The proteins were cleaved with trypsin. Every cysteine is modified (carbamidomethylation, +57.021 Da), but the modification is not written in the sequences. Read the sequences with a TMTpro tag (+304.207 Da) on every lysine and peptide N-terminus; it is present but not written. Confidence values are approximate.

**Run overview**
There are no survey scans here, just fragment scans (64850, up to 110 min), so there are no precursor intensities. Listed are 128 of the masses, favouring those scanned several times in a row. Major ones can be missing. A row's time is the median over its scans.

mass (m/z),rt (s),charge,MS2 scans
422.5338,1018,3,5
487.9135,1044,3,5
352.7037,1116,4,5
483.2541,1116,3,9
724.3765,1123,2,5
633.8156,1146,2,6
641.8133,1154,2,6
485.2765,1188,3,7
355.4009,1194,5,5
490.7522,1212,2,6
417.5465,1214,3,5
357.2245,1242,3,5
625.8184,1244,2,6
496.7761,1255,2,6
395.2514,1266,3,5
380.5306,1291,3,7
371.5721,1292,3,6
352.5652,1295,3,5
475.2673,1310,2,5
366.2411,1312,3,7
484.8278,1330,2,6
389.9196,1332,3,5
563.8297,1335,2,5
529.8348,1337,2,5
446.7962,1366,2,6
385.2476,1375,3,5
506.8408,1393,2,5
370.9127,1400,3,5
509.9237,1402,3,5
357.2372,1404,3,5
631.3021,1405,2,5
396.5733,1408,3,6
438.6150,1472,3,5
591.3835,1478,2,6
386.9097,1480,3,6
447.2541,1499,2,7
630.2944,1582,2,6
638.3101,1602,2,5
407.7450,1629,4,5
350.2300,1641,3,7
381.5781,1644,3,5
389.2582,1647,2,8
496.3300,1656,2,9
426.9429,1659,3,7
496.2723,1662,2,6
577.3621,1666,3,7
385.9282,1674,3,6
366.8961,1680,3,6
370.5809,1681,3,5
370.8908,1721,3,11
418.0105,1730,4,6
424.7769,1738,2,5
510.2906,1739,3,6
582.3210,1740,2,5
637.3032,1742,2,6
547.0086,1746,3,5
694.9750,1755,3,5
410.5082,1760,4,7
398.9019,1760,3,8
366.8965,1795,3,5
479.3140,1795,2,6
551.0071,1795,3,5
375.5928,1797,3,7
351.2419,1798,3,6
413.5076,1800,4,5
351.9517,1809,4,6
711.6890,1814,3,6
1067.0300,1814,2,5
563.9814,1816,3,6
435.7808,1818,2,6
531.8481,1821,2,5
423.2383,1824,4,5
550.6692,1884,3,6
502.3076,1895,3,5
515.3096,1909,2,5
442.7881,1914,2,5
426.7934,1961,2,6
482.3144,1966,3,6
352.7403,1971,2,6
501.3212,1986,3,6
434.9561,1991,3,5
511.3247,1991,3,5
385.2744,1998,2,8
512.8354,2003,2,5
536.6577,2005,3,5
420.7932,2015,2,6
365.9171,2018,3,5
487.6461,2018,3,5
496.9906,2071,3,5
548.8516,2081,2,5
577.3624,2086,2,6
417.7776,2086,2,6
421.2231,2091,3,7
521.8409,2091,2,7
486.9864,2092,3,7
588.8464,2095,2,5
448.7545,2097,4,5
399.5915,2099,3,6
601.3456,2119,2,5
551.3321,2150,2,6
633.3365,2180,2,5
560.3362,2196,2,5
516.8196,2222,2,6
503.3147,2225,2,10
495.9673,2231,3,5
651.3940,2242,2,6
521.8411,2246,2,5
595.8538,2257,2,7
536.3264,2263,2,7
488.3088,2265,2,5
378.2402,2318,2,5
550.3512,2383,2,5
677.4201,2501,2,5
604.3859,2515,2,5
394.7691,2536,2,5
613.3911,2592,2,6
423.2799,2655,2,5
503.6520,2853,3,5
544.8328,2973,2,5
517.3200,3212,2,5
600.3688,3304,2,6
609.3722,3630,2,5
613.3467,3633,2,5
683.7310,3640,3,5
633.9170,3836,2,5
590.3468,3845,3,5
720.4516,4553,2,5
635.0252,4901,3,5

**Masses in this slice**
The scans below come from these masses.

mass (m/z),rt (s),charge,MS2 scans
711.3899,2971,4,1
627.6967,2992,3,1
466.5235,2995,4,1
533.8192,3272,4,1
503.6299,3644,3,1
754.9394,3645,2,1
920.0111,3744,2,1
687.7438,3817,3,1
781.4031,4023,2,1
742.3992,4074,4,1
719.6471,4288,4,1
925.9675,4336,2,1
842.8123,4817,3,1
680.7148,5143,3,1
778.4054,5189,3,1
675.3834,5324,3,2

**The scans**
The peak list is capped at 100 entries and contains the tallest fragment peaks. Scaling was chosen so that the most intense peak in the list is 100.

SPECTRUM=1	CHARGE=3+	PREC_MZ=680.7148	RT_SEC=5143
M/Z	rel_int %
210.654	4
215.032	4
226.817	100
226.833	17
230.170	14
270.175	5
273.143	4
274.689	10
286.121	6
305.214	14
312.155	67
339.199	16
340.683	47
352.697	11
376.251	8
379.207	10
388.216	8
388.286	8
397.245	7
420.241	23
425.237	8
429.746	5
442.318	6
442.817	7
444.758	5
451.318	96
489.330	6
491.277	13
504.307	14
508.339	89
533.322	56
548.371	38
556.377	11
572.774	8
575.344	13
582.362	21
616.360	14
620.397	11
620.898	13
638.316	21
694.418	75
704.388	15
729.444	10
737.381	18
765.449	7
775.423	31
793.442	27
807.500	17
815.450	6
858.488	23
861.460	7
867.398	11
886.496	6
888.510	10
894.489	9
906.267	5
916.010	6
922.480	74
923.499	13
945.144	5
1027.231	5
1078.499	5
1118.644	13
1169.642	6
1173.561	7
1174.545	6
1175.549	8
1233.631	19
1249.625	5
Top hit: DIM(+15.99)IEPVDIWGK (0.99)
Labelled peaks:
m/z 451.318: y1
m/z 508.339: y2
m/z 694.418: y3
m/z 922.480: b5
m/z 312.155: PVD internal
m/z 533.322: b2
m/z 793.442: b4
m/z 858.488: b5-CH4SO
m/z 420.241: b1
m/z 1233.631: b8
m/z 807.500: y4
m/z 339.199: y3-NH3²⁺
m/z 616.360: b3-CH4SO
m/z 305.214: tag ion
m/z 1118.644: y7
m/z 729.444: b4-CH4SO
m/z 894.489: a5
m/z 425.237: PVDI internal
m/z 765.449: a4

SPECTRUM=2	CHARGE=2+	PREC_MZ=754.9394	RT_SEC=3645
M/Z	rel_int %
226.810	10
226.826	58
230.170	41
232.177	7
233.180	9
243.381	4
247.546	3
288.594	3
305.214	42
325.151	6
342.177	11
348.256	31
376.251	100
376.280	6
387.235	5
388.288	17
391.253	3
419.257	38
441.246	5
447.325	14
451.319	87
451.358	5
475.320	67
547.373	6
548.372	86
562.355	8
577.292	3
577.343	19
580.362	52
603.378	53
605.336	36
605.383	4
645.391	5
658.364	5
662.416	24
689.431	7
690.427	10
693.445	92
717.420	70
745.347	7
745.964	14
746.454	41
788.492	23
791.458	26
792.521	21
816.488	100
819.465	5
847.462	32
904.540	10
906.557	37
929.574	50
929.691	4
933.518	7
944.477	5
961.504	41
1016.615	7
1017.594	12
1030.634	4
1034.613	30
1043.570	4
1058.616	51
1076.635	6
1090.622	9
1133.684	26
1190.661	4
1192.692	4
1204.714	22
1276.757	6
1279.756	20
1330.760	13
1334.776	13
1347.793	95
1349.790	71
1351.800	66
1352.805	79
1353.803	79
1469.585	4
Top hit: NWIENPK (0.99)
Labelled peaks:
m/z 451.319: y1
m/z 548.372: y2
m/z 305.214: tag ion
m/z 961.504: b5
m/z 419.257: b1
m/z 605.336: b2
m/z 847.462: b4
m/z 791.458: y4
m/z 662.416: y3
m/z 577.343: a2
m/z 690.427: a3
m/z 904.540: y5
m/z 1090.622: y6
m/z 645.391: y3-NH3
m/z 944.477: b5-NH3
m/z 819.465: a4
Probable second peptide in the scan: AVQNVLEK [z=2] - b2 475.320, y2 580.362, b3 603.378, y3 693.445, b4 717.420, b5 816.488, y5 906.557, b6 929.574, y6 1034.613, b7 1058.616, y7 1133.684

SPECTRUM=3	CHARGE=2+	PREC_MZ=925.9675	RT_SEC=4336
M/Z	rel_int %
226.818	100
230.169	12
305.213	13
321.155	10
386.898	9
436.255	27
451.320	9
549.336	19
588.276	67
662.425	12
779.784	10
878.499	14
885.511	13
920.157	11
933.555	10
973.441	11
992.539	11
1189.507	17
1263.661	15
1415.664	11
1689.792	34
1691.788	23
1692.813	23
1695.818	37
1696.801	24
Top hit: MLLSENVGDYSYR (0.99)
Labelled peaks:
m/z 588.276: y4
m/z 436.255: b1
m/z 549.336: b2
m/z 1189.507: y10
m/z 1263.661: b9
m/z 878.499: b5
m/z 305.213: tag ion
m/z 662.425: b3
m/z 1415.664: y12
m/z 973.441: y8
m/z 992.539: b6
m/z 321.155: y2-NH3

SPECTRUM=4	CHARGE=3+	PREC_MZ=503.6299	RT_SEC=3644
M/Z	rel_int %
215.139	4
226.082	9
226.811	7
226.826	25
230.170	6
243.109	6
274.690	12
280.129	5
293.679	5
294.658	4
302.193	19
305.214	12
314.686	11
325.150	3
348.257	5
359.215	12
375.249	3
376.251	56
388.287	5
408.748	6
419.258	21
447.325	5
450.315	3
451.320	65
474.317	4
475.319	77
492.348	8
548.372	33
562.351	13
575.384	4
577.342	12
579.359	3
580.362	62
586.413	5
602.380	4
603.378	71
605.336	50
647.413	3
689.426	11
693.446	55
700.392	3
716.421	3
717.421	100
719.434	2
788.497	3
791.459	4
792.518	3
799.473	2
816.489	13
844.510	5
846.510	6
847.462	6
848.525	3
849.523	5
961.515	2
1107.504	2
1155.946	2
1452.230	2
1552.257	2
Same neutral mass as scan 2, at another charge and at about the same time. Shared peaks include that scan's b1, b2, b4, y1, y2 and y4.
Top hit: NWIENPK (0.99)
Labelled peaks:
m/z 451.320: y1
m/z 605.336: b2
m/z 548.372: y2
m/z 419.258: b1
m/z 305.214: tag ion
m/z 274.690: y2²⁺
m/z 577.342: a2
m/z 847.462: b4
m/z 791.459: y4
Probable second peptide in the scan: AVQNVLEK [z=3] - b2 475.319, y2 580.362, b3 603.378, y3 693.446, b4 717.421, y4 792.518, b5 816.489

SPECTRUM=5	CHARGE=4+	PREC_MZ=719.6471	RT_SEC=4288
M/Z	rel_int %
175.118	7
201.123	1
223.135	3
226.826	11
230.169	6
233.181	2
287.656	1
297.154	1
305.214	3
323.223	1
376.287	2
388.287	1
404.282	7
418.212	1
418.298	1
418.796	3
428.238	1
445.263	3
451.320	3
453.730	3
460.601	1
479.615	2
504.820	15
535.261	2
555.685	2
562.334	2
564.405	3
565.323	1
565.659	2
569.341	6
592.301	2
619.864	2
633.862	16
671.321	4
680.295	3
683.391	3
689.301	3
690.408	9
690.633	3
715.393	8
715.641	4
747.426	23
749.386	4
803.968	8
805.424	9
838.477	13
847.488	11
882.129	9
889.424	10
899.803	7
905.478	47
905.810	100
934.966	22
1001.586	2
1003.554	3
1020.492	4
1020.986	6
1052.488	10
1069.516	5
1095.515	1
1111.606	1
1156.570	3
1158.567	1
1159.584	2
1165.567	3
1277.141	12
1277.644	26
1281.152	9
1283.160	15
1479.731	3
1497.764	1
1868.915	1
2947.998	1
Top hit: VKGDEELGGISIYAFNENRR (0.99)
Labelled peaks:
m/z 747.426: b9²⁺
m/z 633.862: b6²⁺
m/z 504.820: b4²⁺
m/z 838.477: b11-H2O²⁺
m/z 847.488: b11²⁺
m/z 1052.488: y8-NH3
m/z 889.424: y7-NH3
m/z 690.408: b7²⁺
m/z 805.424: y14²⁺
m/z 803.968: b10²⁺
m/z 715.393: prec-NH3⁴⁺
m/z 404.282: b1
m/z 175.118: y1
m/z 1020.986: y18²⁺ 13C
m/z 569.341: b5²⁺
m/z 1069.516: y8
m/z 671.321: y5-NH3
m/z 715.641: prec-NH3⁴⁺ 13C
m/z 1020.492: y18²⁺
m/z 223.135: y3²⁺
m/z 418.796: b2²⁺
m/z 1165.567: y9-NH3
m/z 1479.731: y13-NH3
m/z 305.214: tag ion
m/z 453.730: y7²⁺
m/z 445.263: y3
m/z 535.261: y8²⁺
m/z 376.287: a1
m/z 418.212: y6²⁺
m/z 428.238: y3-NH3
m/z 287.656: y4²⁺

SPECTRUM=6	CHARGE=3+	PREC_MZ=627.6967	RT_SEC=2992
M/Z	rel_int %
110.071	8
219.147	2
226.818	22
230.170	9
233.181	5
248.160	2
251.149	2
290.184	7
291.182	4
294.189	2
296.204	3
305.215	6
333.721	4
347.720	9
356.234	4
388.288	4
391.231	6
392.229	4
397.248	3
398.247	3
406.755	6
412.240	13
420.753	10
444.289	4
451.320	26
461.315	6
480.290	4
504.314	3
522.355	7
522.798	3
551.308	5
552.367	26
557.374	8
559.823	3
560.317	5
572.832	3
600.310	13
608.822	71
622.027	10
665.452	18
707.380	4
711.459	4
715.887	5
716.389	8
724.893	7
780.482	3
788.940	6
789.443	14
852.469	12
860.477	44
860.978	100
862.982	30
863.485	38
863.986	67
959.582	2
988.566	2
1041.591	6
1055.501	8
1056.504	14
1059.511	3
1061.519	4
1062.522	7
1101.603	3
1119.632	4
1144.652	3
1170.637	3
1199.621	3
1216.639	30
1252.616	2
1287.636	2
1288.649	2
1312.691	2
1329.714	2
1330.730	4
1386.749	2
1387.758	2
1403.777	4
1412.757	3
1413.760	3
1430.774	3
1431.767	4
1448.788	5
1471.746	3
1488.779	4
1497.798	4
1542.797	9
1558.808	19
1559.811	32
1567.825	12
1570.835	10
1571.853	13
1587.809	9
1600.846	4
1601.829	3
Top hit: RLHEFGGDITK (0.99)
Labelled peaks:
m/z 608.822: b8²⁺
m/z 1216.639: b8
m/z 451.320: y1
m/z 552.367: y2
m/z 665.452: y3
m/z 412.240: b4-NH3²⁺
m/z 600.310: b8-NH3²⁺
m/z 622.027: prec-NH3³⁺
m/z 420.753: b4²⁺
m/z 347.720: b3-NH3²⁺
m/z 110.071: imm(H)
m/z 557.374: b2-NH3
m/z 716.389: b10²⁺ 13C
m/z 1041.591: y7
m/z 461.315: b1
m/z 305.215: tag ion
m/z 715.887: b10²⁺
m/z 551.308: b7²⁺
m/z 1431.767: b10 13C
m/z 707.380: b10-NH3²⁺
m/z 356.234: b3²⁺
m/z 711.459: b3
m/z 1430.774: b10
m/z 1413.760: b10-NH3
m/z 1412.757: b10-H2O
m/z 780.482: y4
m/z 522.798: b6²⁺
m/z 1101.603: b7
m/z 1199.621: b8-NH3
m/z 1170.637: y8
m/z 1329.714: b9
m/z 1312.691: b9-NH3

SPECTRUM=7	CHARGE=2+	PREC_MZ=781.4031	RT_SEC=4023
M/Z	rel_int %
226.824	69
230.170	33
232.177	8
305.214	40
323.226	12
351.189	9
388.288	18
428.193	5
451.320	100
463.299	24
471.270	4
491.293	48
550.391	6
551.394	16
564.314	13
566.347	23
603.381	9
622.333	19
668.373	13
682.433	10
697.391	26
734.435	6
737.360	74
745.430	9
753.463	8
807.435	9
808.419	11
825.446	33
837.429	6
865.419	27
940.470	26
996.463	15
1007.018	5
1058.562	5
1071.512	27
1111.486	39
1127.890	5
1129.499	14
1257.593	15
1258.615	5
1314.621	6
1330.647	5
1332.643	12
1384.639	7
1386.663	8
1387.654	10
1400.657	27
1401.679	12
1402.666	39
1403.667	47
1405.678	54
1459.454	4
Top hit: WMDQMDK (0.99)
Labelled peaks:
m/z 451.320: y1
m/z 737.360: b3
m/z 491.293: b1
m/z 305.214: tag ion
m/z 1111.486: b6
m/z 825.446: y4
m/z 865.419: b4
m/z 1071.512: y6
m/z 697.391: y3
m/z 940.470: y5
m/z 463.299: a1
m/z 566.347: y2
m/z 622.333: b2
m/z 996.463: b5
m/z 808.419: y4-NH3
m/z 807.435: y4-H2O
m/z 837.429: a4

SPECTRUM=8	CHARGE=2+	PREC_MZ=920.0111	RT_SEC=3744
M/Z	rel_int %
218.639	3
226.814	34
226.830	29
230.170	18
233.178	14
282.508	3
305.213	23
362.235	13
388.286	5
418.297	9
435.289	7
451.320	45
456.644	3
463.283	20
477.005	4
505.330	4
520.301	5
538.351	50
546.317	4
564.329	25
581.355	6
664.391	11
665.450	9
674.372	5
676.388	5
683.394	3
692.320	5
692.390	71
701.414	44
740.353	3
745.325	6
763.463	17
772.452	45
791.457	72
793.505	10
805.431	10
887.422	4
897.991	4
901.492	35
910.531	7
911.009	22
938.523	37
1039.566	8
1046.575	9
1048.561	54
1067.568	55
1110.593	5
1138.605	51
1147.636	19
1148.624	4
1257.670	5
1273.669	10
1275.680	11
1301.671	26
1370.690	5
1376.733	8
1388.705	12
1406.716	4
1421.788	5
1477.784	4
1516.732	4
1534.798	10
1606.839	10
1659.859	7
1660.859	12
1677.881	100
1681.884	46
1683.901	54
Top hit: GTTQVFEAYSK (0.99)
Labelled peaks:
m/z 791.457: b5
m/z 692.390: b4
m/z 1067.568: b7
m/z 1048.561: y6
m/z 1138.605: b8
m/z 538.351: y2
m/z 772.452: y4
m/z 451.320: y1
m/z 701.414: y3
m/z 938.523: b6
m/z 901.492: y5
m/z 1301.671: b9
m/z 564.329: b3
m/z 305.213: tag ion
m/z 911.009: prec-H2O²⁺
m/z 463.283: b2
m/z 1147.636: y7
m/z 763.463: a5
m/z 362.235: b1
m/z 1388.705: b10
m/z 1275.680: y8
m/z 664.391: a4
m/z 1273.669: a9
m/z 1039.566: a7
m/z 1376.733: y9
m/z 910.531: a6
m/z 435.289: a2
m/z 1370.690: b10-H2O
m/z 674.372: b4-H2O
m/z 1257.670: y8-H2O
m/z 546.317: b3-H2O
m/z 1477.784: y10

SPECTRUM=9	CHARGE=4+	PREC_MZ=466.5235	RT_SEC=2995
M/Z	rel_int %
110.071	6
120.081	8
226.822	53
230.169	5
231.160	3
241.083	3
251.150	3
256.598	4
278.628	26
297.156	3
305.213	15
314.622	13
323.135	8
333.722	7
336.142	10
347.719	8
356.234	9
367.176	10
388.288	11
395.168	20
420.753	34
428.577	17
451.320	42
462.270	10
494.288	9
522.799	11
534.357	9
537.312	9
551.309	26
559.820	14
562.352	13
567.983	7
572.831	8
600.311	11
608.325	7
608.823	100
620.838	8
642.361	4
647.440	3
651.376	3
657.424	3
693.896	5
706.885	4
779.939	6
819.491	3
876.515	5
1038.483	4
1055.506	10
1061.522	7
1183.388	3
Relative to scan 6, the neutral mass is about 18.00 Da lighter. Shared peaks include that scan's b3²⁺, b4²⁺, b6²⁺, b7²⁺, b8²⁺ and y1. Shifted by that mass, divided by the ion's charge: that scan's b10²⁺ to 706.885, y2 to 534.357, y3 to 647.440.
Top hit: RLHEFGGDIT(-18.01)K (0.90)
Labelled peaks:
m/z 608.823: b8²⁺
m/z 451.320: y1
m/z 420.753: b4²⁺
m/z 551.309: b7²⁺
m/z 305.213: tag ion
m/z 600.311: b8-NH3²⁺
m/z 522.799: b6²⁺
m/z 462.270: prec-NH3⁴⁺
m/z 534.357: y2
m/z 356.234: b3²⁺
m/z 494.288: b5²⁺
m/z 347.719: b3-NH3²⁺
m/z 120.081: imm(F)
m/z 110.071: imm(H)
m/z 876.515: y6
m/z 706.885: b10²⁺
m/z 647.440: y3
m/z 819.491: y5
m/z 251.150: LH internal
m/z 231.160: b1²⁺

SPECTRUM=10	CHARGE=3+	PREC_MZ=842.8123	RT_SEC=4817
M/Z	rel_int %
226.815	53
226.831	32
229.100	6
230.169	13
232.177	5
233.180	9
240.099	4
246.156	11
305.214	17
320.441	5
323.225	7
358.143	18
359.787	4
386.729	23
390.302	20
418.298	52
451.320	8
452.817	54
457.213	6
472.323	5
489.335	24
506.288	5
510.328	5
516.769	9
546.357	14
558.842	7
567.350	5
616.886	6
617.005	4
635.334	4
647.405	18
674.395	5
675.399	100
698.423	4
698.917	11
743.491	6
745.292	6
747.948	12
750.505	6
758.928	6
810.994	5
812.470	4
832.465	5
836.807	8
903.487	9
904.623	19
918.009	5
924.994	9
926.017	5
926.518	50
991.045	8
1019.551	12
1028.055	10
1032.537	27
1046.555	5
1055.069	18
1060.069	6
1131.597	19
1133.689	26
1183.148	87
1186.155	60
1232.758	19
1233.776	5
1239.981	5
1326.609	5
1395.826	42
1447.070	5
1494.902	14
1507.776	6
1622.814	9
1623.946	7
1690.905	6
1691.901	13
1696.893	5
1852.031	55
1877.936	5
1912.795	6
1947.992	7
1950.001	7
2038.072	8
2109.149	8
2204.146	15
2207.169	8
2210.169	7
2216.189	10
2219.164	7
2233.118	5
Top hit: LAGEPMEVYVNDKLIAR (0.99)
Labelled peaks:
m/z 675.399: b4
m/z 1852.031: y13
m/z 452.817: y5²⁺
m/z 418.298: b1
m/z 926.518: y13²⁺
m/z 1395.826: y9
m/z 1032.537: b7
m/z 1133.689: y7
m/z 489.335: b2
m/z 390.302: a1
m/z 904.623: y5
m/z 1131.597: b8
m/z 1232.758: y8
m/z 358.143: EPM internal
m/z 1055.069: y16²⁺
m/z 647.405: a4
m/z 305.214: tag ion
m/z 1494.902: y10
m/z 546.357: b3
m/z 747.948: y10²⁺
m/z 1019.551: y15²⁺
m/z 246.156: y2
m/z 1028.055: b13²⁺
m/z 903.487: b6
m/z 1622.814: b12
m/z 2038.072: y15
m/z 2109.149: y16
m/z 836.807: prec-H2O³⁺
m/z 991.045: y14²⁺
m/z 1623.946: y11
m/z 558.842: y7-NH3²⁺
m/z 616.886: y8²⁺
m/z 457.213: PMEV internal
m/z 229.100: PM internal
m/z 1507.776: b11
m/z 918.009: y13-NH3²⁺
m/z 472.323: y4
m/z 510.328: y6²⁺
m/z 567.350: y7²⁺
m/z 1046.555: y16-NH3²⁺
m/z 812.470: y11²⁺
m/z 698.423: y9²⁺

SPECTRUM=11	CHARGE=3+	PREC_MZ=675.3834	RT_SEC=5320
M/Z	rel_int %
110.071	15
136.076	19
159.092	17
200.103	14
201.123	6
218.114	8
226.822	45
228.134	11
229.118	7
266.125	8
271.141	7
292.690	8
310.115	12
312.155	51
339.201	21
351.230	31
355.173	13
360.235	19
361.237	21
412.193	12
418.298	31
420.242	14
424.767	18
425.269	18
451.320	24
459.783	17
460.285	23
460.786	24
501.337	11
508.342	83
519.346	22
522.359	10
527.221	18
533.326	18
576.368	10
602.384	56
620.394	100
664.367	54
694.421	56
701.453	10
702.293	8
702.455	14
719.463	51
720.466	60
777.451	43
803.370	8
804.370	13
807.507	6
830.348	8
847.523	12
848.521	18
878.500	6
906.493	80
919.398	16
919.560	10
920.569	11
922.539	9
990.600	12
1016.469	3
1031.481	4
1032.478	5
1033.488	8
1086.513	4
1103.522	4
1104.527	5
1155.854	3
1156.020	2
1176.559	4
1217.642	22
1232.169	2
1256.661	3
Relative to scan 1, this peptide measures about 15.99 Da lighter. Shared peaks include scan 1's b1, b2, y1, y2, y3 and y4. Moved by the same mass: that scan's b4 to 777.451, b5 to 906.493, b8 to 1217.642.
Top hit: DIMIEPVDIWGK (0.99)
Labelled peaks:
m/z 508.342: y2
m/z 906.493: b5
m/z 694.421: y3
m/z 664.367: b3
m/z 312.155: PVD internal
m/z 777.451: b4
m/z 451.320: y1
m/z 1217.642: b8
m/z 339.201: y3-NH3²⁺
m/z 533.326: b2
m/z 159.092: imm(W)
m/z 420.242: b1
m/z 922.539: y5
m/z 807.507: y4
m/z 878.500: a5

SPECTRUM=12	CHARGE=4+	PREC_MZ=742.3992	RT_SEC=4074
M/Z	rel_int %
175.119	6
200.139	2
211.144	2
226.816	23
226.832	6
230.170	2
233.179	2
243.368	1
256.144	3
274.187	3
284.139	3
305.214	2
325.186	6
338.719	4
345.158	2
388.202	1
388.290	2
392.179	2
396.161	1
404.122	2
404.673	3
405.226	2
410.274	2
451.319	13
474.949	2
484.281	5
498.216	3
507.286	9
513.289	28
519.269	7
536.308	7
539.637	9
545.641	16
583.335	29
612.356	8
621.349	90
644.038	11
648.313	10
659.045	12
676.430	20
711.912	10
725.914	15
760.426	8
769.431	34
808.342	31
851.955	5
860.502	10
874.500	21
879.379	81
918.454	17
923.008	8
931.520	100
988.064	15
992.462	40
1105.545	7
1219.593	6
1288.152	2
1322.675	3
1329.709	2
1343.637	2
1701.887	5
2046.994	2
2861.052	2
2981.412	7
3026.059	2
Top hit: RKEQGNESPLNIIACENMVR (0.99)
Labelled peaks:
m/z 931.520: b11²⁺
m/z 621.349: b11³⁺
m/z 879.379: y7
m/z 992.462: y8
m/z 769.431: b8²⁺
m/z 808.342: y6
m/z 583.335: b10³⁺
m/z 513.289: b8³⁺
m/z 874.500: b10²⁺
m/z 545.641: b9³⁺
m/z 988.064: b12²⁺
m/z 725.914: b7²⁺
m/z 659.045: b12³⁺
m/z 648.313: y5
m/z 760.426: b8-H2O²⁺
m/z 923.008: b11-NH3²⁺
m/z 519.269: y4
m/z 1105.545: y9
m/z 325.186: PLN internal
m/z 175.119: y1
m/z 1219.593: y10
m/z 484.281: b7³⁺
m/z 274.187: y2
m/z 404.673: y6²⁺
m/z 405.226: y3
m/z 305.214: tag ion
m/z 211.144: PL internal
m/z 404.122: CEN internal
m/z 345.158: IAC internal
m/z 388.202: y3-NH3
m/z 396.161: y6-NH3²⁺

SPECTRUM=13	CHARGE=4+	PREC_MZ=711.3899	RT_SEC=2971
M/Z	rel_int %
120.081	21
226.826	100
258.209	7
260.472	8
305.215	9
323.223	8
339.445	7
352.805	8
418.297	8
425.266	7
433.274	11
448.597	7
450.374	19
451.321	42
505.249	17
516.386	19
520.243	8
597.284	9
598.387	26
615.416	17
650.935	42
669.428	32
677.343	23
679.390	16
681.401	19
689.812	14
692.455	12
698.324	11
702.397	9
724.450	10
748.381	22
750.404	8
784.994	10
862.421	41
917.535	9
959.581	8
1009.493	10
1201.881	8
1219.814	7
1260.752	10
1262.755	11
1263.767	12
Top hit: unknown

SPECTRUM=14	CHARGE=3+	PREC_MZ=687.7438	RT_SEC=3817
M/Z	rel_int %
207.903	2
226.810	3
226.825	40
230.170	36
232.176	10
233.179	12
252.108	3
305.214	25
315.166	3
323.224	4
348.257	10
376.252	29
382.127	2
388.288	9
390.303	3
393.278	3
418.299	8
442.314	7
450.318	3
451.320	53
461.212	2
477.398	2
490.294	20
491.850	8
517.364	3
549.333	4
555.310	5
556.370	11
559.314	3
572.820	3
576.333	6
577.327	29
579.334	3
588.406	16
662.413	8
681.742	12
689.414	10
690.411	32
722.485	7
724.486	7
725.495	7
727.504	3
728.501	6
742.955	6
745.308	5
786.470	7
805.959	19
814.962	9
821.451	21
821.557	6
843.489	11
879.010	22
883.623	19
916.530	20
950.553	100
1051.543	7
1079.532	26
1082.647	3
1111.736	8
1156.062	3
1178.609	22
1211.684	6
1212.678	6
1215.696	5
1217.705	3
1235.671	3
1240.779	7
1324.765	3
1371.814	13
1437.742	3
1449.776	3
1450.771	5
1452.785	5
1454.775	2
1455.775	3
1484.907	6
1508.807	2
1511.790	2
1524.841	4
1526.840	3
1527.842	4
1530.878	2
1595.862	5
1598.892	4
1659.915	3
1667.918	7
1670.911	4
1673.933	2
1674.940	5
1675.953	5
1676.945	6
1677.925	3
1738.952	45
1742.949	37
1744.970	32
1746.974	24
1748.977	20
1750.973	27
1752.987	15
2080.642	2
Top hit: ANSLMEEVKK (0.99)
Labelled peaks:
m/z 451.320: y1
m/z 690.411: b4
m/z 577.327: b3
m/z 376.252: b1
m/z 1079.532: b7
m/z 305.214: tag ion
m/z 1178.609: b8
m/z 821.451: b5
m/z 490.294: b2
m/z 805.959: b9²⁺
m/z 883.623: y2
m/z 1371.814: y6
m/z 681.742: prec-H2O³⁺
m/z 556.370: y4²⁺
m/z 843.489: y9²⁺
m/z 348.257: a1
m/z 491.850: y3²⁺
m/z 1111.736: y4
m/z 662.413: a4
m/z 786.470: y8²⁺
m/z 442.314: y2²⁺
m/z 1240.779: y5
m/z 1051.543: a7
m/z 742.955: y7²⁺
m/z 1484.907: y7
m/z 549.333: a3
m/z 559.314: b3-H2O
m/z 315.166: NSL internal

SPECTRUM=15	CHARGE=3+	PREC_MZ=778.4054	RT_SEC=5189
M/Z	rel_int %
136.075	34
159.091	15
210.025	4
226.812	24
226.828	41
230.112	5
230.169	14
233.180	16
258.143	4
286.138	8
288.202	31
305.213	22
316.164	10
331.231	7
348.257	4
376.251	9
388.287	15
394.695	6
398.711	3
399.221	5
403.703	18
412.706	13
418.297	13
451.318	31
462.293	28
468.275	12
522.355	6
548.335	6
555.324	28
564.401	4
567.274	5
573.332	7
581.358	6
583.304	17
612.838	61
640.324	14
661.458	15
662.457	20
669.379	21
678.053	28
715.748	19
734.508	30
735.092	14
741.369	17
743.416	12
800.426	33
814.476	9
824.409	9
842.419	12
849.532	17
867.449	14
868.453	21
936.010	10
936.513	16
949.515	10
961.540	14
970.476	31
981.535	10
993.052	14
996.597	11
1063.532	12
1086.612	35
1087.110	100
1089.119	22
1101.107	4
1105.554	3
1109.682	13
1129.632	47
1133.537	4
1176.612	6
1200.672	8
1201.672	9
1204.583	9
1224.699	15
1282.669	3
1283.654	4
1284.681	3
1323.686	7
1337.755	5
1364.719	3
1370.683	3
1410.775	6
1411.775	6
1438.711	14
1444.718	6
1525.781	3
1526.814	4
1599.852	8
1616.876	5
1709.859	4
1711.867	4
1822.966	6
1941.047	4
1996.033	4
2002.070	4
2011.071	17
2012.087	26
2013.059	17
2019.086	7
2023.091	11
Top hit: YN(+0.98)GTTQYAPAFLQLGDLR (0.99)
Labelled peaks:
m/z 1129.632: y10
m/z 136.075: imm(Y)
m/z 288.202: y2
m/z 970.476: b6
m/z 555.324: y5-H2O
m/z 305.213: tag ion
m/z 741.369: b4
m/z 583.304: b2
m/z 640.324: b3
m/z 867.449: y16-NH3²⁺
m/z 961.540: y8
m/z 468.275: b1
m/z 842.419: b5
m/z 316.164: PAF internal
m/z 824.409: b5-H2O
m/z 814.476: y7
m/z 1201.672: y11 13C
m/z 1204.583: b8
m/z 1200.672: y11
m/z 286.138: LGD internal
m/z 573.332: y5
m/z 399.221: LGDL internal
m/z 1133.537: b7

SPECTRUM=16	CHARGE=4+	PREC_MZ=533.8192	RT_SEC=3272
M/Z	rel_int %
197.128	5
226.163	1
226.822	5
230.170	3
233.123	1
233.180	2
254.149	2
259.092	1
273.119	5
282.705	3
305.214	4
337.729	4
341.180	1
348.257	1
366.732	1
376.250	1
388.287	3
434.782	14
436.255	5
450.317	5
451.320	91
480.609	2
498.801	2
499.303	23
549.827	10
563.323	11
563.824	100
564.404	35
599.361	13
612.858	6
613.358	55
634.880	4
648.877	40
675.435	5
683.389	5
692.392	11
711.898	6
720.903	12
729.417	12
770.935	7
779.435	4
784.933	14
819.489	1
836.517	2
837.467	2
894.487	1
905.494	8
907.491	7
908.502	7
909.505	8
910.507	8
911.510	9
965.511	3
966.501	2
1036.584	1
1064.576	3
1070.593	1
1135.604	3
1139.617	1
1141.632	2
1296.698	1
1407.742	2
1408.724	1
Top hit: MKEEVASGQIK (0.99)
Labelled peaks:
m/z 563.824: b4²⁺
m/z 451.320: y1
m/z 613.358: b5²⁺
m/z 648.877: b6²⁺
m/z 564.404: y2
m/z 499.303: b3²⁺
m/z 434.782: b2²⁺
m/z 784.933: b9²⁺
m/z 720.903: b8²⁺
m/z 692.392: b7²⁺
m/z 711.898: b8-H2O²⁺
m/z 675.435: y3-NH3
m/z 683.389: b7-H2O²⁺
m/z 273.119: SGQ internal
m/z 436.255: b1
m/z 305.214: tag ion
m/z 282.705: y2²⁺
m/z 836.517: y5
m/z 819.489: y5-NH3
m/z 259.092: EE internal
m/z 226.163: y1²⁺
m/z 366.732: y4-NH3²⁺

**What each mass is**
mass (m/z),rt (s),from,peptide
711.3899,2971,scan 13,no label
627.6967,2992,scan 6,RLHEFGGDITK
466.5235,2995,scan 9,RLHEFGGDIT(-18.01)K
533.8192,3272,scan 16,MKEEVASGQIK
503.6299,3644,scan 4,NWIENPK
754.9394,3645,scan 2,NWIENPK
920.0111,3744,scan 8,GTTQVFEAYSK
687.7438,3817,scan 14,ANSLMEEVKK
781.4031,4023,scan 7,WMDQMDK
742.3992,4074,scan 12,RKEQGNESPLNIIACENMVR
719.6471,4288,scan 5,VKGDEELGGISIYAFNENRR
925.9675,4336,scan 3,MLLSENVGDYSYR
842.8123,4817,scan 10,LAGEPMEVYVNDKLIAR
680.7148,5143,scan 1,DIM(+15.99)IEPVDIWGK
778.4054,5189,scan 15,YN(+0.98)GTTQYAPAFLQLGDLR
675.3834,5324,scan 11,DIMIEPVDIWGK